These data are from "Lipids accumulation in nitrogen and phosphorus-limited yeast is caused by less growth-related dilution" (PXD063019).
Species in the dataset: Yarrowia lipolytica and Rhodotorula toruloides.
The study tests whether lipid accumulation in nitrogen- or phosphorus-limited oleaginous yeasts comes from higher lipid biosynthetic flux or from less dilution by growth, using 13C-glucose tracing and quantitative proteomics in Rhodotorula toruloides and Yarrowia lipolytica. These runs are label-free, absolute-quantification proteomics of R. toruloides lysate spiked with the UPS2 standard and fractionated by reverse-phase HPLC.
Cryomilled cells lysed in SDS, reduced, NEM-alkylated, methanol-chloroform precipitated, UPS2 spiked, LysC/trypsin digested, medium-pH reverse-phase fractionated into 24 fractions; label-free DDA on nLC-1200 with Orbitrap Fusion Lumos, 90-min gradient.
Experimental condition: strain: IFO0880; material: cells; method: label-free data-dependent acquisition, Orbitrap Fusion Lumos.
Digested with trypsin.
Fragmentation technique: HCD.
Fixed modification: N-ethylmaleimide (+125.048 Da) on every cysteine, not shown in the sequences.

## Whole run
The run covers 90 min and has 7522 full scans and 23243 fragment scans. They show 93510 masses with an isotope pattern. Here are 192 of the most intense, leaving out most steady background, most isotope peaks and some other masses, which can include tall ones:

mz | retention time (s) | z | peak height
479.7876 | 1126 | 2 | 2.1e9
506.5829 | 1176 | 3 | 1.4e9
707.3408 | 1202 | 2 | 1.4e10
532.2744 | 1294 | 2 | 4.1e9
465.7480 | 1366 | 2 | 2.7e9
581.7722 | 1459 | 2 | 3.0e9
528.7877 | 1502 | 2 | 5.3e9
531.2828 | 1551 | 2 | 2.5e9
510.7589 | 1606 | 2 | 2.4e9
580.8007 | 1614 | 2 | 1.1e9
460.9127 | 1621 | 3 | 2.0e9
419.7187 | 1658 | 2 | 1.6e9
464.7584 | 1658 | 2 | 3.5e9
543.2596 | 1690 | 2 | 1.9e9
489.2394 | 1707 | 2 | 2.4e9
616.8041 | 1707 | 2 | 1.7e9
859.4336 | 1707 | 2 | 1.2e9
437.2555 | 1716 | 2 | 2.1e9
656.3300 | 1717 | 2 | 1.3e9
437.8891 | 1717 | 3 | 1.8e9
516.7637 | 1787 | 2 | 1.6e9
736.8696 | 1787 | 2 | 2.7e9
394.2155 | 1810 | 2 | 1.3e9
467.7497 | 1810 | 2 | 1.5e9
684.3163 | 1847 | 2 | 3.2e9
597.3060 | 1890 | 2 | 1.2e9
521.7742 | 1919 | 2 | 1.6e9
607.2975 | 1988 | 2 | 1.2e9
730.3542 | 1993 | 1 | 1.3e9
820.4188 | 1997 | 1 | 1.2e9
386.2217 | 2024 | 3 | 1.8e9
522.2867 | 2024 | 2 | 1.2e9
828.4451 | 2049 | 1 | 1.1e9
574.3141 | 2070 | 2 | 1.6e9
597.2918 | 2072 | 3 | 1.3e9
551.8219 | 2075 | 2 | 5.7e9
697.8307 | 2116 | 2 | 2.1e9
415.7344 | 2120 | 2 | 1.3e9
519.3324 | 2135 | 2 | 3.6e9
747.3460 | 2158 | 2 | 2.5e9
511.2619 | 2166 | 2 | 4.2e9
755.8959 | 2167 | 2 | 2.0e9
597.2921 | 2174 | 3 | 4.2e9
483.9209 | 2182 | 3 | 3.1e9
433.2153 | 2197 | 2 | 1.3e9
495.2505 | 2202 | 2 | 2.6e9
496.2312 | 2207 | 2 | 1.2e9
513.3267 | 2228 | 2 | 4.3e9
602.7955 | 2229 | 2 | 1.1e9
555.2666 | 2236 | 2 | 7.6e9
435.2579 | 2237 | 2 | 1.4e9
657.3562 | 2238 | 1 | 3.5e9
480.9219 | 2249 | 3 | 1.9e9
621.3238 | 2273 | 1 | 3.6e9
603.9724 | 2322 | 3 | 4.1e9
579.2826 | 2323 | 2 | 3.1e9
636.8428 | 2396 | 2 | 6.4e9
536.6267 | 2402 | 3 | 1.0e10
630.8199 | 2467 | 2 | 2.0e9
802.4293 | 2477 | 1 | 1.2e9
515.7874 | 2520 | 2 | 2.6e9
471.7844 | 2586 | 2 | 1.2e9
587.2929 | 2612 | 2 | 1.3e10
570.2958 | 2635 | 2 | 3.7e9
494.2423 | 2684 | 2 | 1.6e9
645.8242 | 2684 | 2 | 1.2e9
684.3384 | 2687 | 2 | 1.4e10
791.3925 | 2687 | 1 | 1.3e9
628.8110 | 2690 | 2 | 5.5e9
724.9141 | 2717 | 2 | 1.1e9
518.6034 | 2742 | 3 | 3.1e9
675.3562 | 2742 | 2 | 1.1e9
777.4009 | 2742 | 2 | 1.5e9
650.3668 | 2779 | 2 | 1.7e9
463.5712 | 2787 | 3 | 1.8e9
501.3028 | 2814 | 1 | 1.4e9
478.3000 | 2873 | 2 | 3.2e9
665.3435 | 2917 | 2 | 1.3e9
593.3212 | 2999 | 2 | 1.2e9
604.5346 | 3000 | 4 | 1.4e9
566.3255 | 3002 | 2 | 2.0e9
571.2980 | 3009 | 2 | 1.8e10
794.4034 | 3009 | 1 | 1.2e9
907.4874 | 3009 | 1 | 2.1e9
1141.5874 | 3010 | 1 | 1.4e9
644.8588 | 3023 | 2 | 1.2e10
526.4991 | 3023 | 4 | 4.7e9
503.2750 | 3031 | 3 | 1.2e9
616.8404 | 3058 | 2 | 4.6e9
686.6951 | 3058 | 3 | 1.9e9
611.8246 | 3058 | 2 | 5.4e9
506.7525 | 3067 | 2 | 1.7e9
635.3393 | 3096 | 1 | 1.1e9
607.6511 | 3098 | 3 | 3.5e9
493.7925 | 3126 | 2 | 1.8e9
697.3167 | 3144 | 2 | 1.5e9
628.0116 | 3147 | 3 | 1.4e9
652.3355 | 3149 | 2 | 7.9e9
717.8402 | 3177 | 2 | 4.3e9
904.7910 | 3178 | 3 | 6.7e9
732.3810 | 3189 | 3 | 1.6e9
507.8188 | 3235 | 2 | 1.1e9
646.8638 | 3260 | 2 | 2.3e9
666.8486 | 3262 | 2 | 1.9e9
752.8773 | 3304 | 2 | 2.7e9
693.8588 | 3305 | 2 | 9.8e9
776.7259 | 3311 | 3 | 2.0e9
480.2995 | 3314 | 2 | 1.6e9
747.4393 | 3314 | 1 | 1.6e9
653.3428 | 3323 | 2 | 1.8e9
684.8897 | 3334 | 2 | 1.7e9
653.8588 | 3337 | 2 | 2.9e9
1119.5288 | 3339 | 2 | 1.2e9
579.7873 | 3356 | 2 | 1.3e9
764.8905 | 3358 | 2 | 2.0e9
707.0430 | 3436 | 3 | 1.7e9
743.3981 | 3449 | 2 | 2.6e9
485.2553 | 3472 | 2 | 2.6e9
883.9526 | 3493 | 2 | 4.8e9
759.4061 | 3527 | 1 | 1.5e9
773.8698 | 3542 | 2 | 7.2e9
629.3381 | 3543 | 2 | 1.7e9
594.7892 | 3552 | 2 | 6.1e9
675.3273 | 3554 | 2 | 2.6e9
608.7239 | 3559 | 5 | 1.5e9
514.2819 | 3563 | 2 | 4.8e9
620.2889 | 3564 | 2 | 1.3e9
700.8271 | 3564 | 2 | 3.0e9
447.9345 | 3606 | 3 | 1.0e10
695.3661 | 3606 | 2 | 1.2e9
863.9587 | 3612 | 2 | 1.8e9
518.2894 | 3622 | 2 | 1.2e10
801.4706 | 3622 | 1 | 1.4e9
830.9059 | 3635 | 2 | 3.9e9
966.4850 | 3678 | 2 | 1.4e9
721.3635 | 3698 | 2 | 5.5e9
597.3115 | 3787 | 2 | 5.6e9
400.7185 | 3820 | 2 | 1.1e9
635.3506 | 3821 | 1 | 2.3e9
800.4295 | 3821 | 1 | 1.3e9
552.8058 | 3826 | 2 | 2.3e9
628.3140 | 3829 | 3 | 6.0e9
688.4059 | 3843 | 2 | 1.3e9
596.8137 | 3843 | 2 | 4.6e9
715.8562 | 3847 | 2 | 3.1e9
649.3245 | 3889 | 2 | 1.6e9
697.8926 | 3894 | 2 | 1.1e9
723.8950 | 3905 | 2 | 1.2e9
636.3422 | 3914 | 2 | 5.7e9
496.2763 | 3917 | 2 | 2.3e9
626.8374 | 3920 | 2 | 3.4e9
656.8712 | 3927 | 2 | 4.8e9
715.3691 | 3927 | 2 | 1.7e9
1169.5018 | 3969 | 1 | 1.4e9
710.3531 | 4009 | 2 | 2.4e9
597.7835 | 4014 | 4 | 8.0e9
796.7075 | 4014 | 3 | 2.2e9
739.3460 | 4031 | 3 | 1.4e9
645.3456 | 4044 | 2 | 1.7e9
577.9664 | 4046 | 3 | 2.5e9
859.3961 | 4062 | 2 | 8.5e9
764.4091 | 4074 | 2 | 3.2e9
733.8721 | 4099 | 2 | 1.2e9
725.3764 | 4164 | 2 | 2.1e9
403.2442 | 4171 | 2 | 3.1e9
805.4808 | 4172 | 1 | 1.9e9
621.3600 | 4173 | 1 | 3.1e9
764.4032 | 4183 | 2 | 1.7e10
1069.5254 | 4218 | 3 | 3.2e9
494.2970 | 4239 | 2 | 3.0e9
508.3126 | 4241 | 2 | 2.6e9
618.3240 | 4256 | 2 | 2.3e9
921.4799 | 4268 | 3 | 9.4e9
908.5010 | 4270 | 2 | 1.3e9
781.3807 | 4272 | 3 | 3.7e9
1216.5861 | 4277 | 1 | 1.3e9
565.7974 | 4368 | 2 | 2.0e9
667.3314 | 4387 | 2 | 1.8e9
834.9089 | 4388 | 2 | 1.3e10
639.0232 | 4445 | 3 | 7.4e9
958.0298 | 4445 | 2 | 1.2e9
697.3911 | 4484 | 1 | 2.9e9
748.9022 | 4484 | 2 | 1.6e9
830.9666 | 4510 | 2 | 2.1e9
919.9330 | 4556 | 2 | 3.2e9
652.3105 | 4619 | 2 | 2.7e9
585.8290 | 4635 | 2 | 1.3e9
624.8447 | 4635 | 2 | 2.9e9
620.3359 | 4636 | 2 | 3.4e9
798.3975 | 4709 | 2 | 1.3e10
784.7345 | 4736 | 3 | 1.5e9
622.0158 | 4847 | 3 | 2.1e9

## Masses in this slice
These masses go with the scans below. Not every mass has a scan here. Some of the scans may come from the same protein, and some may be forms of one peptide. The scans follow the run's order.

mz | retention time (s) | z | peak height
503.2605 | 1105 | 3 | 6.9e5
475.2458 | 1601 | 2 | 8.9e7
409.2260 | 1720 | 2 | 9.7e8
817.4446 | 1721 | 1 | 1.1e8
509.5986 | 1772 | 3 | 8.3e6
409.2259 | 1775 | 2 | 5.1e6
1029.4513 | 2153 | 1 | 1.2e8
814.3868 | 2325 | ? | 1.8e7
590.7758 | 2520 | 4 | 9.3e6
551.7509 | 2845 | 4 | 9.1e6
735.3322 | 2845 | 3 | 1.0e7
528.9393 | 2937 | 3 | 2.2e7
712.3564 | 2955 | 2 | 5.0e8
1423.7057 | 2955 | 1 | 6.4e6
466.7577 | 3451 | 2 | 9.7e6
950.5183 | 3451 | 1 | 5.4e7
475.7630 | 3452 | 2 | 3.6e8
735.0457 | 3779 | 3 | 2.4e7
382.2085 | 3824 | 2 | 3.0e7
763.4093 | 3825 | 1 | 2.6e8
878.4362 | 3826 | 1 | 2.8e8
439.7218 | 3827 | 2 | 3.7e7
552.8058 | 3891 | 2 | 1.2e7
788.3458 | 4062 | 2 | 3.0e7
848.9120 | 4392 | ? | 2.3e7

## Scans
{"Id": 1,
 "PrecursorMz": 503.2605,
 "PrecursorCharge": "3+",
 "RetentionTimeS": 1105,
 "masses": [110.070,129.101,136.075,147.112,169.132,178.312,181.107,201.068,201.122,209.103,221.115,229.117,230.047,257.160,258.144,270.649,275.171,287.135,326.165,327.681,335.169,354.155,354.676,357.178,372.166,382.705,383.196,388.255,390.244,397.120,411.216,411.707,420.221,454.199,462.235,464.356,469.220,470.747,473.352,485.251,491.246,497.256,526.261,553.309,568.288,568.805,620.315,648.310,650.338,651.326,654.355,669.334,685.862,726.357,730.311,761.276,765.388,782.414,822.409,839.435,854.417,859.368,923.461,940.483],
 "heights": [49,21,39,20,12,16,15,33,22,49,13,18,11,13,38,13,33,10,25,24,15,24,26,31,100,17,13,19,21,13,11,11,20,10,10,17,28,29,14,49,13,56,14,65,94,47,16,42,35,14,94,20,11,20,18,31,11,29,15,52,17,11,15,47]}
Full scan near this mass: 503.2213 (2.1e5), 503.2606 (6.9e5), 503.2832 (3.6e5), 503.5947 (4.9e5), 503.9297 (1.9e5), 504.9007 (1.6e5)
Suggested sequence: HAYPVTGQTYSRK
Reliability: 0.99
Assigned peaks:
110.07	imm(H)
129.10	y1-H2O
136.08	imm(Y)
147.11	y1
181.11	a2
201.12	int(VT)
209.10	b2
258.14	int(VTG)
287.14	int(TGQ)
326.17	b6-H2O^2+
327.68	y5^2+
335.17	b6^2+
354.16	b3-H2O
354.68	b7-H2O^2+
372.17	b3
382.71	y6-H2O^2+
383.20	y6-NH3^2+
390.24	y3
411.22	y7-H2O^2+
411.71	y7-NH3^2+
420.22	y7^2+
462.24	y8-NH3^2+
469.22	b4
470.75	y8^2+
497.26	prec-H2O^3+
553.31	y4
568.29	b5
568.81	y10^2+
650.34	y11^2+
651.33	b6-H2O
654.36	y5
669.33	b6
685.86	y12^2+
726.36	b7
765.39	y6-NH3
782.41	y6
822.41	y7-NH3
839.44	y7
854.42	b8
923.46	y8-NH3
940.48	y8

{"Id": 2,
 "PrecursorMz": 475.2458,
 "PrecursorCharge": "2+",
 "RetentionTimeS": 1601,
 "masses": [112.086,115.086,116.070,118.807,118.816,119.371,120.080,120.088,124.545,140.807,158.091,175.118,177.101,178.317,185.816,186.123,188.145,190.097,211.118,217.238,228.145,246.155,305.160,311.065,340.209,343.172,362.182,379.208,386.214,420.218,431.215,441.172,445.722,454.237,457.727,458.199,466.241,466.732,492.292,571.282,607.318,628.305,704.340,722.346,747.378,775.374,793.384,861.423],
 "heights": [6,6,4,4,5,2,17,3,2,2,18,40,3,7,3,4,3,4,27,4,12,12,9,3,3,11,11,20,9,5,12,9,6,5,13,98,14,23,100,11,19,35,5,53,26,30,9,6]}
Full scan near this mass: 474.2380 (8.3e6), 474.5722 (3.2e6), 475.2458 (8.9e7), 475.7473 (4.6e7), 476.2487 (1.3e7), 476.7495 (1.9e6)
Suggested sequence: ARDDIGFR
Reliability: 0.99
Assigned peaks:
112.09	imm(R-NH3)
120.08	imm(F)
158.09	y1-NH3
175.12	y1
211.12	b2-NH3
228.15	b2
305.16	y2-NH3
343.17	b3
362.18	y3-NH3
379.21	y3
431.22	y7-NH3^2+
441.17	b4-NH3
458.20	b4
466.24	prec-H2O^2+
466.73	prec-NH3^2+
492.29	y4
571.28	b5
607.32	y5
628.31	b6
704.34	y6-H2O
722.35	y6
747.38	a7
775.37	b7
861.42	y7-NH3

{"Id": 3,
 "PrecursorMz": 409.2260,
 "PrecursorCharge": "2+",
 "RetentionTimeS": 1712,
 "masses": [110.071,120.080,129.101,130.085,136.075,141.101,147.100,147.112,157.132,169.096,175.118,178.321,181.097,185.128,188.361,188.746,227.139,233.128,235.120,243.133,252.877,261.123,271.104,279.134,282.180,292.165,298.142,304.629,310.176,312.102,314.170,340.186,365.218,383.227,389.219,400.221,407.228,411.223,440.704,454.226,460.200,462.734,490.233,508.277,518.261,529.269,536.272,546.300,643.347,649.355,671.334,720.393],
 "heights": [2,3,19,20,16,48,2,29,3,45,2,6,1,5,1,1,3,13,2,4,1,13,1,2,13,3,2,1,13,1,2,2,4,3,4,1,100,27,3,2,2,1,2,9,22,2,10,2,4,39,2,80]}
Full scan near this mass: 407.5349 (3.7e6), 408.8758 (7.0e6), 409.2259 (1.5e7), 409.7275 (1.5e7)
Suggested sequence: PAIEPYK
Reliability: 0.99
Assigned peaks:
129.10	y1-H2O
130.09	y1-NH3
136.08	imm(Y)
141.10	a2
147.11	y1
157.13	int(AI-CO)
169.10	b2
185.13	int(AI)
233.13	int(PY-CO)
243.13	int(IE)
261.12	int(PY)
282.18	b3
292.17	y2-H2O
310.18	y2
314.17	int(AIE)
340.19	int(IEP)
383.23	a4
389.22	y3-H2O
400.22	prec-H2O^2+
407.23	y3
411.22	b4
508.28	b5
518.26	y4-H2O
536.27	y4
643.35	a6
649.36	y5
671.33	b6
720.39	y6

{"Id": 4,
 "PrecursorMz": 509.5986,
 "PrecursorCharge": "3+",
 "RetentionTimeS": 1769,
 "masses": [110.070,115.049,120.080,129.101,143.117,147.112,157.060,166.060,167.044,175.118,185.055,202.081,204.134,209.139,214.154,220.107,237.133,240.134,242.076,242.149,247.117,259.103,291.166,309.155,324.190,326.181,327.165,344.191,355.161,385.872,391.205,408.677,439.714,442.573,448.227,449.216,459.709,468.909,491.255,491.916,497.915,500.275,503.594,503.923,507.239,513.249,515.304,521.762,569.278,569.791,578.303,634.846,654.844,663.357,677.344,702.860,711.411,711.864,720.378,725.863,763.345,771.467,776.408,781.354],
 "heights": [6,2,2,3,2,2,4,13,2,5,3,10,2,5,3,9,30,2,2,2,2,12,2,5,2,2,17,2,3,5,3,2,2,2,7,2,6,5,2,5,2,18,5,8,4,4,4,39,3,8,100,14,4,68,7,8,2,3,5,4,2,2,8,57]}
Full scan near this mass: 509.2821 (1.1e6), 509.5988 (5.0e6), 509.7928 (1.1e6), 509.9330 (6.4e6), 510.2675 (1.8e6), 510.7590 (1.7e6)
Suggested sequence: SNGILFNHESPRR
Reliability: 0.99
Assigned peaks:
110.07	imm(H)
120.08	imm(F)
175.12	y1
185.06	b2-NH3
202.08	b2
242.08	b3-NH3
259.10	b3
355.16	b4-NH3
391.21	y6^2+
439.71	y7-NH3^2+
442.57	y11^3+
448.23	y7^2+
503.59	prec-H2O^3+
503.92	prec-NH3^3+
513.25	y8-NH3^2+
515.30	y4
521.76	y8^2+
569.79	y9-NH3^2+
578.30	y9^2+
634.85	y10^2+
654.84	y11-NH3^2+
663.36	y11^2+
711.86	y12-NH3^2+
720.38	y12^2+

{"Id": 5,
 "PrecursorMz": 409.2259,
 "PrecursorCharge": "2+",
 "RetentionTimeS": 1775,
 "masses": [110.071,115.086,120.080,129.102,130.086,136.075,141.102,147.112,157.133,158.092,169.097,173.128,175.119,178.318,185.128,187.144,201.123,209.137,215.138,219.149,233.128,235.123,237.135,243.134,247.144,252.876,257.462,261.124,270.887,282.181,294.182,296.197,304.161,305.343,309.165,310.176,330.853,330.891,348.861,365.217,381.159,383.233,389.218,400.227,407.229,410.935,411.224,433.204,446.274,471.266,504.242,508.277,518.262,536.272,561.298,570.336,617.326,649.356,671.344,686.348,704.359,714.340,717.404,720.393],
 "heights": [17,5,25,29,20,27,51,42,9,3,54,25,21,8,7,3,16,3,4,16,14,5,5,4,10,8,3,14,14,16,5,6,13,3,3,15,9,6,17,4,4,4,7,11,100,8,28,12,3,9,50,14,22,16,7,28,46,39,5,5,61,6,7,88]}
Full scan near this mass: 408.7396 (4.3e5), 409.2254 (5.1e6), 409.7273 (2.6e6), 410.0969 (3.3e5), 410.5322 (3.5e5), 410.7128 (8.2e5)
Same precursor as scan 3. The peaks in common include that scan's b5, b6, y1, y2, y3, y4, y5 and y6.
Suggested sequence: PAIEPYK
Reliability: 0.99
Assigned peaks:
129.10	y1-H2O
130.09	y1-NH3
136.08	imm(Y)
141.10	a2
147.11	y1
157.13	int(AI-CO)
169.10	b2
185.13	int(AI)
215.14	int(IE-CO)
233.13	int(PY-CO)
243.13	int(IE)
261.12	int(PY)
282.18	b3
310.18	y2
383.23	a4
389.22	y3-H2O
407.23	y3
411.22	b4
508.28	b5
518.26	y4-H2O
536.27	y4
649.36	y5
671.34	b6
720.39	y6

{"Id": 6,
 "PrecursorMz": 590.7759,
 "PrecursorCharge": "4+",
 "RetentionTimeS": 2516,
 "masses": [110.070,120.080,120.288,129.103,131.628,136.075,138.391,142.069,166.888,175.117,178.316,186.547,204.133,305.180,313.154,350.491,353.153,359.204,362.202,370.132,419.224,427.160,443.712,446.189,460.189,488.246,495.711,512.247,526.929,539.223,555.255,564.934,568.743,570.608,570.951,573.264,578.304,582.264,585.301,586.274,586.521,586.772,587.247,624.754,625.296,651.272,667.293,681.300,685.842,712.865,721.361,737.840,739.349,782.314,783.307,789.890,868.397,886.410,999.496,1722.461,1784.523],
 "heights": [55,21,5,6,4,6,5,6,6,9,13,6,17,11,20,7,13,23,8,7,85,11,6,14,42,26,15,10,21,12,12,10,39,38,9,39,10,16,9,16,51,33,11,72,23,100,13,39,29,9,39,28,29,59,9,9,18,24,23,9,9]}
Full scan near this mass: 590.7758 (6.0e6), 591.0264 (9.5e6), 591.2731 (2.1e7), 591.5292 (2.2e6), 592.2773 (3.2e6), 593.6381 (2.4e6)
Suggested sequence: RESYDMHASNGILFNHESPR
Reliability: 0.99
Assigned peaks:
110.07	imm(H)
120.08	imm(F)
136.08	imm(Y)
175.12	y1
313.15	y5^2+
359.20	y3
443.71	y7^2+
460.19	b7^2+
488.25	y4
495.71	b8^2+
526.93	y14^3+
539.22	b9^2+
570.61	y15^3+
585.30	y10^2+
586.27	prec-H2O^4+
586.52	prec-NH3^4+
586.77	prec-NH3^4+ M+1
587.25	b10-H2O^2+
624.75	b11^2+
625.30	y5
651.27	b5
681.30	b12^2+
685.84	y12^2+
721.36	y13^2+
737.84	b13^2+
739.35	y6
782.31	b6
789.89	y14^2+
868.40	b15^2+
886.41	y7
999.50	y8

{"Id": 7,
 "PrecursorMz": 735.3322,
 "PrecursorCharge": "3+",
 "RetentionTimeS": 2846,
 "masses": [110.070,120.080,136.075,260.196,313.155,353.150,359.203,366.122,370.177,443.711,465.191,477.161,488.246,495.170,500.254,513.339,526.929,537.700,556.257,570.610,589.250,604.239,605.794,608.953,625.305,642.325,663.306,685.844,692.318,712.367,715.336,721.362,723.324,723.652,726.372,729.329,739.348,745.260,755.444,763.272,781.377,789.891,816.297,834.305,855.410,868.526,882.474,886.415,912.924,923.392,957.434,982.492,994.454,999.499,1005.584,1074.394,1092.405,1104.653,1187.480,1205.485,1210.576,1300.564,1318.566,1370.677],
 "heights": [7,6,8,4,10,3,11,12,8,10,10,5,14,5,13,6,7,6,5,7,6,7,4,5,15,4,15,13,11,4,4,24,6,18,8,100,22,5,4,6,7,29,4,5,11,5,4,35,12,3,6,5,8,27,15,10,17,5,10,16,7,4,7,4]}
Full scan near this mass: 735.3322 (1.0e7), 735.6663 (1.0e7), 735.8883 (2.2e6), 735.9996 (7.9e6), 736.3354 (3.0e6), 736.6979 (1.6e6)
Relative to scan 6, the neutral mass is about 156.10 Da lighter. The peaks in common include scan 6's y5^2+, y6, y7, y7^2+, y8, y12^2+, y13^2+ and y14^2+. Moved by the same mass: that scan's b5 to 495.17 (b4 here).
Suggested sequence: ESYDMHASNGILFNHESPR
Reliability: 0.99
Assigned peaks:
110.07	imm(H)
120.08	imm(F)
136.08	imm(Y)
313.16	y5^2+
359.20	y3
370.18	y6^2+
443.71	y7^2+
477.16	b4-H2O
488.25	y4
495.17	b4
500.25	y8^2+
537.70	b10-H2O^2+
608.95	y16^3+
625.31	y5
642.33	y11^2+
663.31	y17^3+
685.84	y12^2+
692.32	y18^3+
721.36	y13^2+
729.33	prec-H2O^3+
739.35	y6
745.26	b6-H2O
763.27	b6
781.38	y14-NH3^2+
789.89	y14^2+
816.30	b7-H2O
834.31	b7
855.41	y15^2+
886.42	y7
912.92	y16^2+
923.39	b16^2+
994.45	y17^2+
999.50	y8
1074.39	b10-H2O
1092.41	b10
1187.48	b11-H2O
1205.49	b11
1300.56	b12-H2O
1318.57	b12
1370.68	y12

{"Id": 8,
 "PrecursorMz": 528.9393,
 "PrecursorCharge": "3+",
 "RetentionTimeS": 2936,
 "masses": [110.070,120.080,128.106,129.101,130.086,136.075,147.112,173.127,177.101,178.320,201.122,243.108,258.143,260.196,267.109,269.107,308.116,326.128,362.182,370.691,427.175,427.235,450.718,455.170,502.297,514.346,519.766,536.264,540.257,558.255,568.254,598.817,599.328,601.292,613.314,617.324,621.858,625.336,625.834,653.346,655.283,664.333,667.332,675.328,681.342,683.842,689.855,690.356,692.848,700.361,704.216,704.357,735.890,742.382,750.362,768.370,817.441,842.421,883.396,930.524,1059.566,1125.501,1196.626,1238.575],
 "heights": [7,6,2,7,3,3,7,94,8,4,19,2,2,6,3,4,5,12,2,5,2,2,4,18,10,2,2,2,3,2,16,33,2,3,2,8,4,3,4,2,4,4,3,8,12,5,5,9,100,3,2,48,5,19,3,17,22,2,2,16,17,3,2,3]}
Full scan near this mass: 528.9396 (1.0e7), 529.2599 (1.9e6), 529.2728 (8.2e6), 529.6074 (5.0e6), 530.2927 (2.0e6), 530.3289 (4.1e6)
Suggested sequence: TVGMHELISDNQLK
Reliability: 0.99
Assigned peaks:
110.07	imm(H)
129.10	y1-H2O
130.09	y1-NH3
147.11	y1
173.13	a2
201.12	b2
243.11	int(NQ)
258.14	b3
260.20	y2
267.11	int(HE)
269.11	int(MH)
326.13	int(GMH)
455.17	int(GMHE)
502.30	y4
598.82	y10^2+
617.32	y5
655.28	b6
664.33	y11^2+
683.84	y12-H2O^2+
692.85	y12^2+
704.36	y6
742.38	y13^2+
750.36	b7-H2O
768.37	b7
817.44	y7
930.52	y8
1059.57	y9
1196.63	y10

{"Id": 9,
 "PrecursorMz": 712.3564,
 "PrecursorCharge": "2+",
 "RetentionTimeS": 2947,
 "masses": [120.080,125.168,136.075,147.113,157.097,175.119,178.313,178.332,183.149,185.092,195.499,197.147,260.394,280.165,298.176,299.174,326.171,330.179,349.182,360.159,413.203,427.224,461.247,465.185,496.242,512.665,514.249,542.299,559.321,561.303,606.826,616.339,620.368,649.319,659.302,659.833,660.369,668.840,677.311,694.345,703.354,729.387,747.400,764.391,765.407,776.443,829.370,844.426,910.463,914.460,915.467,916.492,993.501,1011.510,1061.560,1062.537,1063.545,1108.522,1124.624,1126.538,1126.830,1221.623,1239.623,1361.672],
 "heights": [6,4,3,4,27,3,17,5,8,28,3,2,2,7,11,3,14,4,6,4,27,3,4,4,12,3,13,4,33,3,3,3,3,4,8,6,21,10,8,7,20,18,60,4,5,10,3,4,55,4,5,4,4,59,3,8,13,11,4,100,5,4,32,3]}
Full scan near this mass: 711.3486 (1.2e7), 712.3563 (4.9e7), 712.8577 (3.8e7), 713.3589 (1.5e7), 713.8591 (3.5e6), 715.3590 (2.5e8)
Suggested sequence: SPIDTYSTPLSSR
Reliability: 0.99
Assigned peaks:
136.08	imm(Y)
157.10	a2
175.12	y1
185.09	b2
280.17	b3-H2O
298.18	b3
326.17	int(PID)
349.18	y3
413.20	b4
496.24	b5-H2O
514.25	b5
559.32	y5
649.32	a6
659.30	b6-H2O
659.83	y12-H2O^2+
660.37	y6
668.84	y12^2+
677.31	b6
703.35	prec-H2O^2+
729.39	y7-H2O
747.40	y7
910.46	y8
993.50	y9-H2O
1011.51	y9
1108.52	y10-H2O
1126.54	y10
1239.62	y11

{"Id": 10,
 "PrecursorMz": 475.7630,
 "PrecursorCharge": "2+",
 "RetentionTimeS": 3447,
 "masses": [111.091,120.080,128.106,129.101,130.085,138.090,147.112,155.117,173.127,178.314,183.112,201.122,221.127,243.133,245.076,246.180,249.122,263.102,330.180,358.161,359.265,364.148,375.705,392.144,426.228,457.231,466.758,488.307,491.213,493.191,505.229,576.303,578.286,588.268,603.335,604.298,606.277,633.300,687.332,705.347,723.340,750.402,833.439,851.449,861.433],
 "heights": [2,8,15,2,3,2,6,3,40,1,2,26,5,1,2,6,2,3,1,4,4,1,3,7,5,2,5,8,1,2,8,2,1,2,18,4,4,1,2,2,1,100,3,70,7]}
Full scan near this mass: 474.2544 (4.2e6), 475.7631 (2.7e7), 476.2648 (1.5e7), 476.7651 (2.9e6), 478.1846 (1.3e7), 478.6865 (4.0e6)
Suggested sequence: VTFDELVK
Reliability: 0.99
Assigned peaks:
120.08	imm(F)
129.10	y1-H2O
130.09	y1-NH3
147.11	y1
173.13	a2
183.11	b2-H2O
201.12	b2
221.13	int(TF-CO)
243.13	int(EL)
245.08	int(DE)
246.18	y2
249.12	int(TF)
263.10	int(FD)
330.18	b3-H2O
358.16	int(DEL)
359.27	y3
364.15	int(TFD)
375.71	y6^2+
392.14	int(FDE)
426.23	y7^2+
457.23	int(DELV)
466.76	prec-H2O^2+
488.31	y4
493.19	int(TFDE)
505.23	int(FDEL)
603.34	y5
687.33	b6-H2O
705.35	b6
750.40	y6
833.44	y7-H2O
851.45	y7

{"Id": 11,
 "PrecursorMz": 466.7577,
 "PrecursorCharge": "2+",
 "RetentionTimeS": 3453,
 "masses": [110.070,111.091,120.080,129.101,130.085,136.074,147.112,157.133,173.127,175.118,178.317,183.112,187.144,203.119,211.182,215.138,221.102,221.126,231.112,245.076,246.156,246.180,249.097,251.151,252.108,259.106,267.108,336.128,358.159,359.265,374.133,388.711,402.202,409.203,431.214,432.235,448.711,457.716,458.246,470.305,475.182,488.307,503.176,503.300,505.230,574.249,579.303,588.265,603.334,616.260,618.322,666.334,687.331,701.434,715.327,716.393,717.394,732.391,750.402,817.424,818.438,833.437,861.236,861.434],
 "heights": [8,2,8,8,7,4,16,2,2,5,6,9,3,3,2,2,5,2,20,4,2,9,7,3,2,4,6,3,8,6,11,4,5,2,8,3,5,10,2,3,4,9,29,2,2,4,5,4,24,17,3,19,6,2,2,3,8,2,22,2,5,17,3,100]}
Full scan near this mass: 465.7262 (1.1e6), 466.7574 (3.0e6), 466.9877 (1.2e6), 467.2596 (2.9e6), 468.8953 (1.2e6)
Compared with scan 10, this peptide measures about 18.01 Da lighter. Recurring here: that scan's y1, y2, y3, y4, y5 and y6. Moved by the same mass: scan 10's b2 to 183.11, b6 to 687.33, y7 to 833.44.
Suggested sequence: VT[Dehydrated]FDELVK
Reliability: 0.90
Assigned peaks:
120.08	imm(F)
129.10	y1-H2O
130.09	y1-NH3
147.11	y1
183.11	b2
246.18	y2
358.16	int(DEL)
359.27	y3
458.25	prec-NH3^2+
475.18	int(T[Dehydrated]FDE)
488.31	y4
505.23	int(FDEL)
574.25	b5
603.33	y5
687.33	b6
732.39	y6-H2O
750.40	y6
833.44	y7

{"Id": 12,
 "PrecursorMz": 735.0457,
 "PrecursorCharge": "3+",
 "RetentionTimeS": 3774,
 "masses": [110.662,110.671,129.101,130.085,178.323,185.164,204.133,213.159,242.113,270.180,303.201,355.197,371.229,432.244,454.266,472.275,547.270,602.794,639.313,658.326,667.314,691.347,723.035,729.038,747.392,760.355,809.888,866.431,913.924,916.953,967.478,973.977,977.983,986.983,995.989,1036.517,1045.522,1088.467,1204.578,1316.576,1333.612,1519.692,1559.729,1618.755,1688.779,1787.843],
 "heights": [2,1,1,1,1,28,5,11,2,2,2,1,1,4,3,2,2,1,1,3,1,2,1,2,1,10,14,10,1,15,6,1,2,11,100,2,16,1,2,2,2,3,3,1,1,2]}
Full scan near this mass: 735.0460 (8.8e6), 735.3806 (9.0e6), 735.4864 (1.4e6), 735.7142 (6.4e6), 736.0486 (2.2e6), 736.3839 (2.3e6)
Suggested sequence: IVGTTIVWEGERDTVN[Deamidated]EVGK
Reliability: 0.99
Assigned peaks:
129.10	y1-H2O
130.09	y1-NH3
185.16	a2
204.13	y2
213.16	b2
270.18	b3
303.20	y3
371.23	b4
432.24	y4
454.27	b5-H2O
472.28	b5
547.27	y5
602.79	y11^2+
667.31	y12^2+
729.04	prec-H2O^3+
747.39	y7
760.36	y13^2+
809.89	y14^2+
866.43	y15^2+
916.95	y16^2+
967.48	y17^2+
986.98	y18-H2O^2+
995.99	y18^2+
1036.52	y19-H2O^2+
1045.52	y19^2+
1204.58	y11
1333.61	y12
1519.69	y13
1618.76	y14

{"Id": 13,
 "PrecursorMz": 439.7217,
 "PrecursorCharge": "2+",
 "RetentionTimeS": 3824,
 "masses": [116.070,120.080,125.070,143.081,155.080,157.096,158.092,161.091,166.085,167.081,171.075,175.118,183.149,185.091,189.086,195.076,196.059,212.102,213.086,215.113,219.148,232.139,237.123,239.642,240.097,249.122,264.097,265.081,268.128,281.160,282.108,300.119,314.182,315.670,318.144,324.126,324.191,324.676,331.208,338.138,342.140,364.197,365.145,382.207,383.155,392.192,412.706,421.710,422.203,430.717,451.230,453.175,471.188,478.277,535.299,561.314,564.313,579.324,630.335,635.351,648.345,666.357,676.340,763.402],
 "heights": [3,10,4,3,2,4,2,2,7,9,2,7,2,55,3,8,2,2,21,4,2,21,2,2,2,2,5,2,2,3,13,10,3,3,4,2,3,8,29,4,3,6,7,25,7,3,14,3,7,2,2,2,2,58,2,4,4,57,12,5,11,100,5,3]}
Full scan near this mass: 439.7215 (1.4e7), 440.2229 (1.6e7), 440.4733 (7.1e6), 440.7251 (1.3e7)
Suggested sequence: DPSTFVGR
Reliability: 0.99
Assigned peaks:
120.08	imm(F)
157.10	int(VG)
158.09	y1-NH3
161.09	int(ST-CO)
171.08	int(ST-H2O)
175.12	y1
185.09	a2
189.09	int(ST)
195.08	b2-H2O
213.09	b2
215.11	y2-NH3
232.14	y2
239.64	y4^2+
249.12	int(TF)
281.16	y5-H2O^2+
282.11	b3-H2O
300.12	b3
314.18	y3-NH3
324.68	y6-H2O^2+
331.21	y3
382.21	y7^2+
383.16	b4-H2O
430.72	prec-H2O^2+
478.28	y4
561.31	y5-H2O
579.32	y5
648.35	y6-H2O
666.36	y6
763.40	y7

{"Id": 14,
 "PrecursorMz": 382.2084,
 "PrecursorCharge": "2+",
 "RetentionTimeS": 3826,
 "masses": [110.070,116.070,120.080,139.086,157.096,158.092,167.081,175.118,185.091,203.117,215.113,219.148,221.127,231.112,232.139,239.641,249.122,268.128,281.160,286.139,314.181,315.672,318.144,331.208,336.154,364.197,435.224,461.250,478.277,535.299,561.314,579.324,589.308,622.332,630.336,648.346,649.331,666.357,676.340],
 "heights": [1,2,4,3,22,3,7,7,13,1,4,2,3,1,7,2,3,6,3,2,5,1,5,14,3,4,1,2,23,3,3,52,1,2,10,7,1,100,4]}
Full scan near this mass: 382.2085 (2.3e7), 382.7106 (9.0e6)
Compared with scan 13, the neutral mass is about 115.03 Da lighter. The peaks in common include that scan's y1, y2, y3, y4, y4^2+, y5 and y6. Moved by the same mass: scan 13's b3 to 185.09 (b2 here).
Suggested sequence: PSTFVGR
Reliability: 0.99
Assigned peaks:
120.08	imm(F)
157.10	a2
158.09	y1-NH3
167.08	b2-H2O
175.12	y1
185.09	b2
215.11	y2-NH3
221.13	int(TF-CO)
231.11	int(TF-H2O)
232.14	y2
239.64	y4^2+
249.12	int(TF)
268.13	b3-H2O
281.16	y5-H2O^2+
286.14	b3
314.18	y3-NH3
318.14	int(STF-H2O)
331.21	y3
336.15	int(STF)
435.22	int(STFV)
461.25	y4-NH3
478.28	y4
561.31	y5-H2O
579.32	y5
648.35	y6-H2O
649.33	y6-NH3
666.36	y6

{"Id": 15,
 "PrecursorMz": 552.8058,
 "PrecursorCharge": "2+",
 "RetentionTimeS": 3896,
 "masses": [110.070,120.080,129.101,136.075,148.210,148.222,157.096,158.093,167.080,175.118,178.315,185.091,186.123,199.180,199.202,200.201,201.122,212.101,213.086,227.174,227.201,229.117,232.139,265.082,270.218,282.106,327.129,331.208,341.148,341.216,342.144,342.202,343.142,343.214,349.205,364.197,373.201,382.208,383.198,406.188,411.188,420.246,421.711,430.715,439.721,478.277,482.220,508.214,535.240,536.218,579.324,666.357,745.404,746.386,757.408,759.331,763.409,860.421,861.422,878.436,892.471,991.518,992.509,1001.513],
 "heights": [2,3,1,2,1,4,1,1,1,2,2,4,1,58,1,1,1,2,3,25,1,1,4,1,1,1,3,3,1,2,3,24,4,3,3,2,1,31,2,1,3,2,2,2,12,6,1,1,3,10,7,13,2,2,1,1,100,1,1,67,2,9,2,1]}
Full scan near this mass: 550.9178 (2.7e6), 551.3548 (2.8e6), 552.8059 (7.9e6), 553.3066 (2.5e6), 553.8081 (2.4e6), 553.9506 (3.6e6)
Against scan 13, this peptide measures about 226.17 Da heavier. Recurring here: that scan's y1, y2, y3, y4, y5, y6, y7 and y7^2+.
Suggested sequence: LLDPSTFVGR
Reliability: 0.99
Assigned peaks:
120.08	imm(F)
129.10	int(VG-CO)
157.10	int(VG)
158.09	y1-NH3
167.08	int(PS-H2O)
175.12	y1
185.09	int(PS)
199.18	a2
201.12	int(LD-CO)
213.09	int(DP)
227.17	b2
229.12	int(LD)
232.14	y2
331.21	y3
342.20	b3
373.20	y7-H2O^2+
382.21	y7^2+
430.72	y8-H2O^2+
439.72	y8^2+
478.28	y4
579.32	y5
666.36	y6
745.40	y7-H2O
746.39	y7-NH3
763.41	y7
860.42	y8-H2O
861.42	y8-H2O M+1
878.44	y8
991.52	y9

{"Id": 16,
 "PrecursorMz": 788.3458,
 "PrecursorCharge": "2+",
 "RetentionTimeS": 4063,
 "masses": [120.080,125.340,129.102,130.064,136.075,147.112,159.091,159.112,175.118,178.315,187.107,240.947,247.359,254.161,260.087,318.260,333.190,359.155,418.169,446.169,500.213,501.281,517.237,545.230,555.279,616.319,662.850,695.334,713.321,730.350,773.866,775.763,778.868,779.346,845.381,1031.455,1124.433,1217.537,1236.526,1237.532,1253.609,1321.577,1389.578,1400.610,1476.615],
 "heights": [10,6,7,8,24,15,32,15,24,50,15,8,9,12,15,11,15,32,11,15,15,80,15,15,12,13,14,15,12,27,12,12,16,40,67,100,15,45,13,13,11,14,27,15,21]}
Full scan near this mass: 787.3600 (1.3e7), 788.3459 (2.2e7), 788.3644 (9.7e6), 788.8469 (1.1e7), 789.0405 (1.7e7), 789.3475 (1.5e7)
Suggested sequence: VSGDWWDNDPAWK
Reliability: 0.99
Assigned peaks:
129.10	y1-H2O
147.11	y1
159.09	imm(W)
159.11	a2
187.11	b2
260.09	int(SGD)
333.19	y2
359.16	b4
446.17	int(SGDW)
501.28	y4
517.24	a5
545.23	b5
713.32	y6-NH3
730.35	y6
779.35	prec-H2O^2+
845.38	y7
1031.46	y8
1217.54	y9
1389.58	y11
1476.62	y12

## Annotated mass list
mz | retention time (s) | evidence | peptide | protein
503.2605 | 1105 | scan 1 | HAYPVTGQTYSRK | Adenylosuccinate lyase (A0A061AKE8)
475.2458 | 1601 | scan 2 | ARDDIGFR | Adenylosuccinate lyase (A0A061AKE8)
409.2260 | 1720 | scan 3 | PAIEPYK | Adenylosuccinate lyase (A0A061AKE8)
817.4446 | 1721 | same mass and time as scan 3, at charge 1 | PAIEPYK | Adenylosuccinate lyase (A0A061AKE8)
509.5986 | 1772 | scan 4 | SNGILFNHESPRR | GDP-mannose 4,6 dehydratase (A0A2S9ZYL1)
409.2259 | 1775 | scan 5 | PAIEPYK | Adenylosuccinate lyase (A0A061AKE8)
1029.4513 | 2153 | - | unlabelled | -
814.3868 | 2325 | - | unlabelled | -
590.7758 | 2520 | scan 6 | RESYDMHASNGILFNHESPR | GDP-mannose 4,6 dehydratase (A0A2S9ZYL1)
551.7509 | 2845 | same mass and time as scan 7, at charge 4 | ESYDMHASNGILFNHESPR | GDP-mannose 4,6 dehydratase (A0A2S9ZYL1)
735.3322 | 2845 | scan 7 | ESYDMHASNGILFNHESPR | GDP-mannose 4,6 dehydratase (A0A2S9ZYL1)
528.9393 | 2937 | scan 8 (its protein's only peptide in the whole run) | TVGMHELISDNQLK | BY PROTMAP: gi|342320655|gb|EGU12594.1| putative ER organization and biogenesis-related protein [Rhodotorula glutinis ATCC 204091] (A0A0K3C648) (rests on one peptide)
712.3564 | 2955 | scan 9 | SPIDTYSTPLSSR | Adenylosuccinate lyase (A0A061AKE8)
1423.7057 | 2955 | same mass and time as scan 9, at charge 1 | SPIDTYSTPLSSR | Adenylosuccinate lyase (A0A061AKE8)
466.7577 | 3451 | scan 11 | VT[Dehydrated]FDELVK | GDP-mannose 4,6 dehydratase (A0A2S9ZYL1)
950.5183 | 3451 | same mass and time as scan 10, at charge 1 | VTFDELVK | GDP-mannose 4,6 dehydratase (A0A2S9ZYL1)
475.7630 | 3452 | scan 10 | VTFDELVK | GDP-mannose 4,6 dehydratase (A0A2S9ZYL1)
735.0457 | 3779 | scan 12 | IVGTTIVWEGERDTVN[Deamidated]EVGK | GDP-mannose 4,6 dehydratase (A0A2S9ZYL1)
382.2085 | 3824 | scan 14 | PSTFVGR | Adenylosuccinate lyase (A0A061AKE8)
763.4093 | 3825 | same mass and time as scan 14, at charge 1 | PSTFVGR | Adenylosuccinate lyase (A0A061AKE8)
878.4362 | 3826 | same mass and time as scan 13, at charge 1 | DPSTFVGR | Adenylosuccinate lyase (A0A061AKE8)
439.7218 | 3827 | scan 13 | DPSTFVGR | Adenylosuccinate lyase (A0A061AKE8)
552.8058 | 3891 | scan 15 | LLDPSTFVGR | Adenylosuccinate lyase (A0A061AKE8)
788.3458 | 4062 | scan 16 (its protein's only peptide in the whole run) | VSGDWWDNDPAWK | Urease accessory protein UreF (A0A2S9ZWI2) (rests on one peptide)
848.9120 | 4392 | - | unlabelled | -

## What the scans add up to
- Scans 1, 2, 3, 5, 9, 13, 14 and 15: 7 peptides of Adenylosuccinate lyase (RHTO0S_03e01728g, A0A061AKE8). These scans cover residues 2-14, 185-192, 230-242, 439-448 and 463-469 of its 482 residues.
- Scans 4, 6, 7, 10, 11 and 12: 5 peptides of GDP-mannose 4,6 dehydratase (AAT19DRAFT_10989, A0A2S9ZYL1). These scans cover residues 207-227, 304-323 and 364-371 of its 393 residues.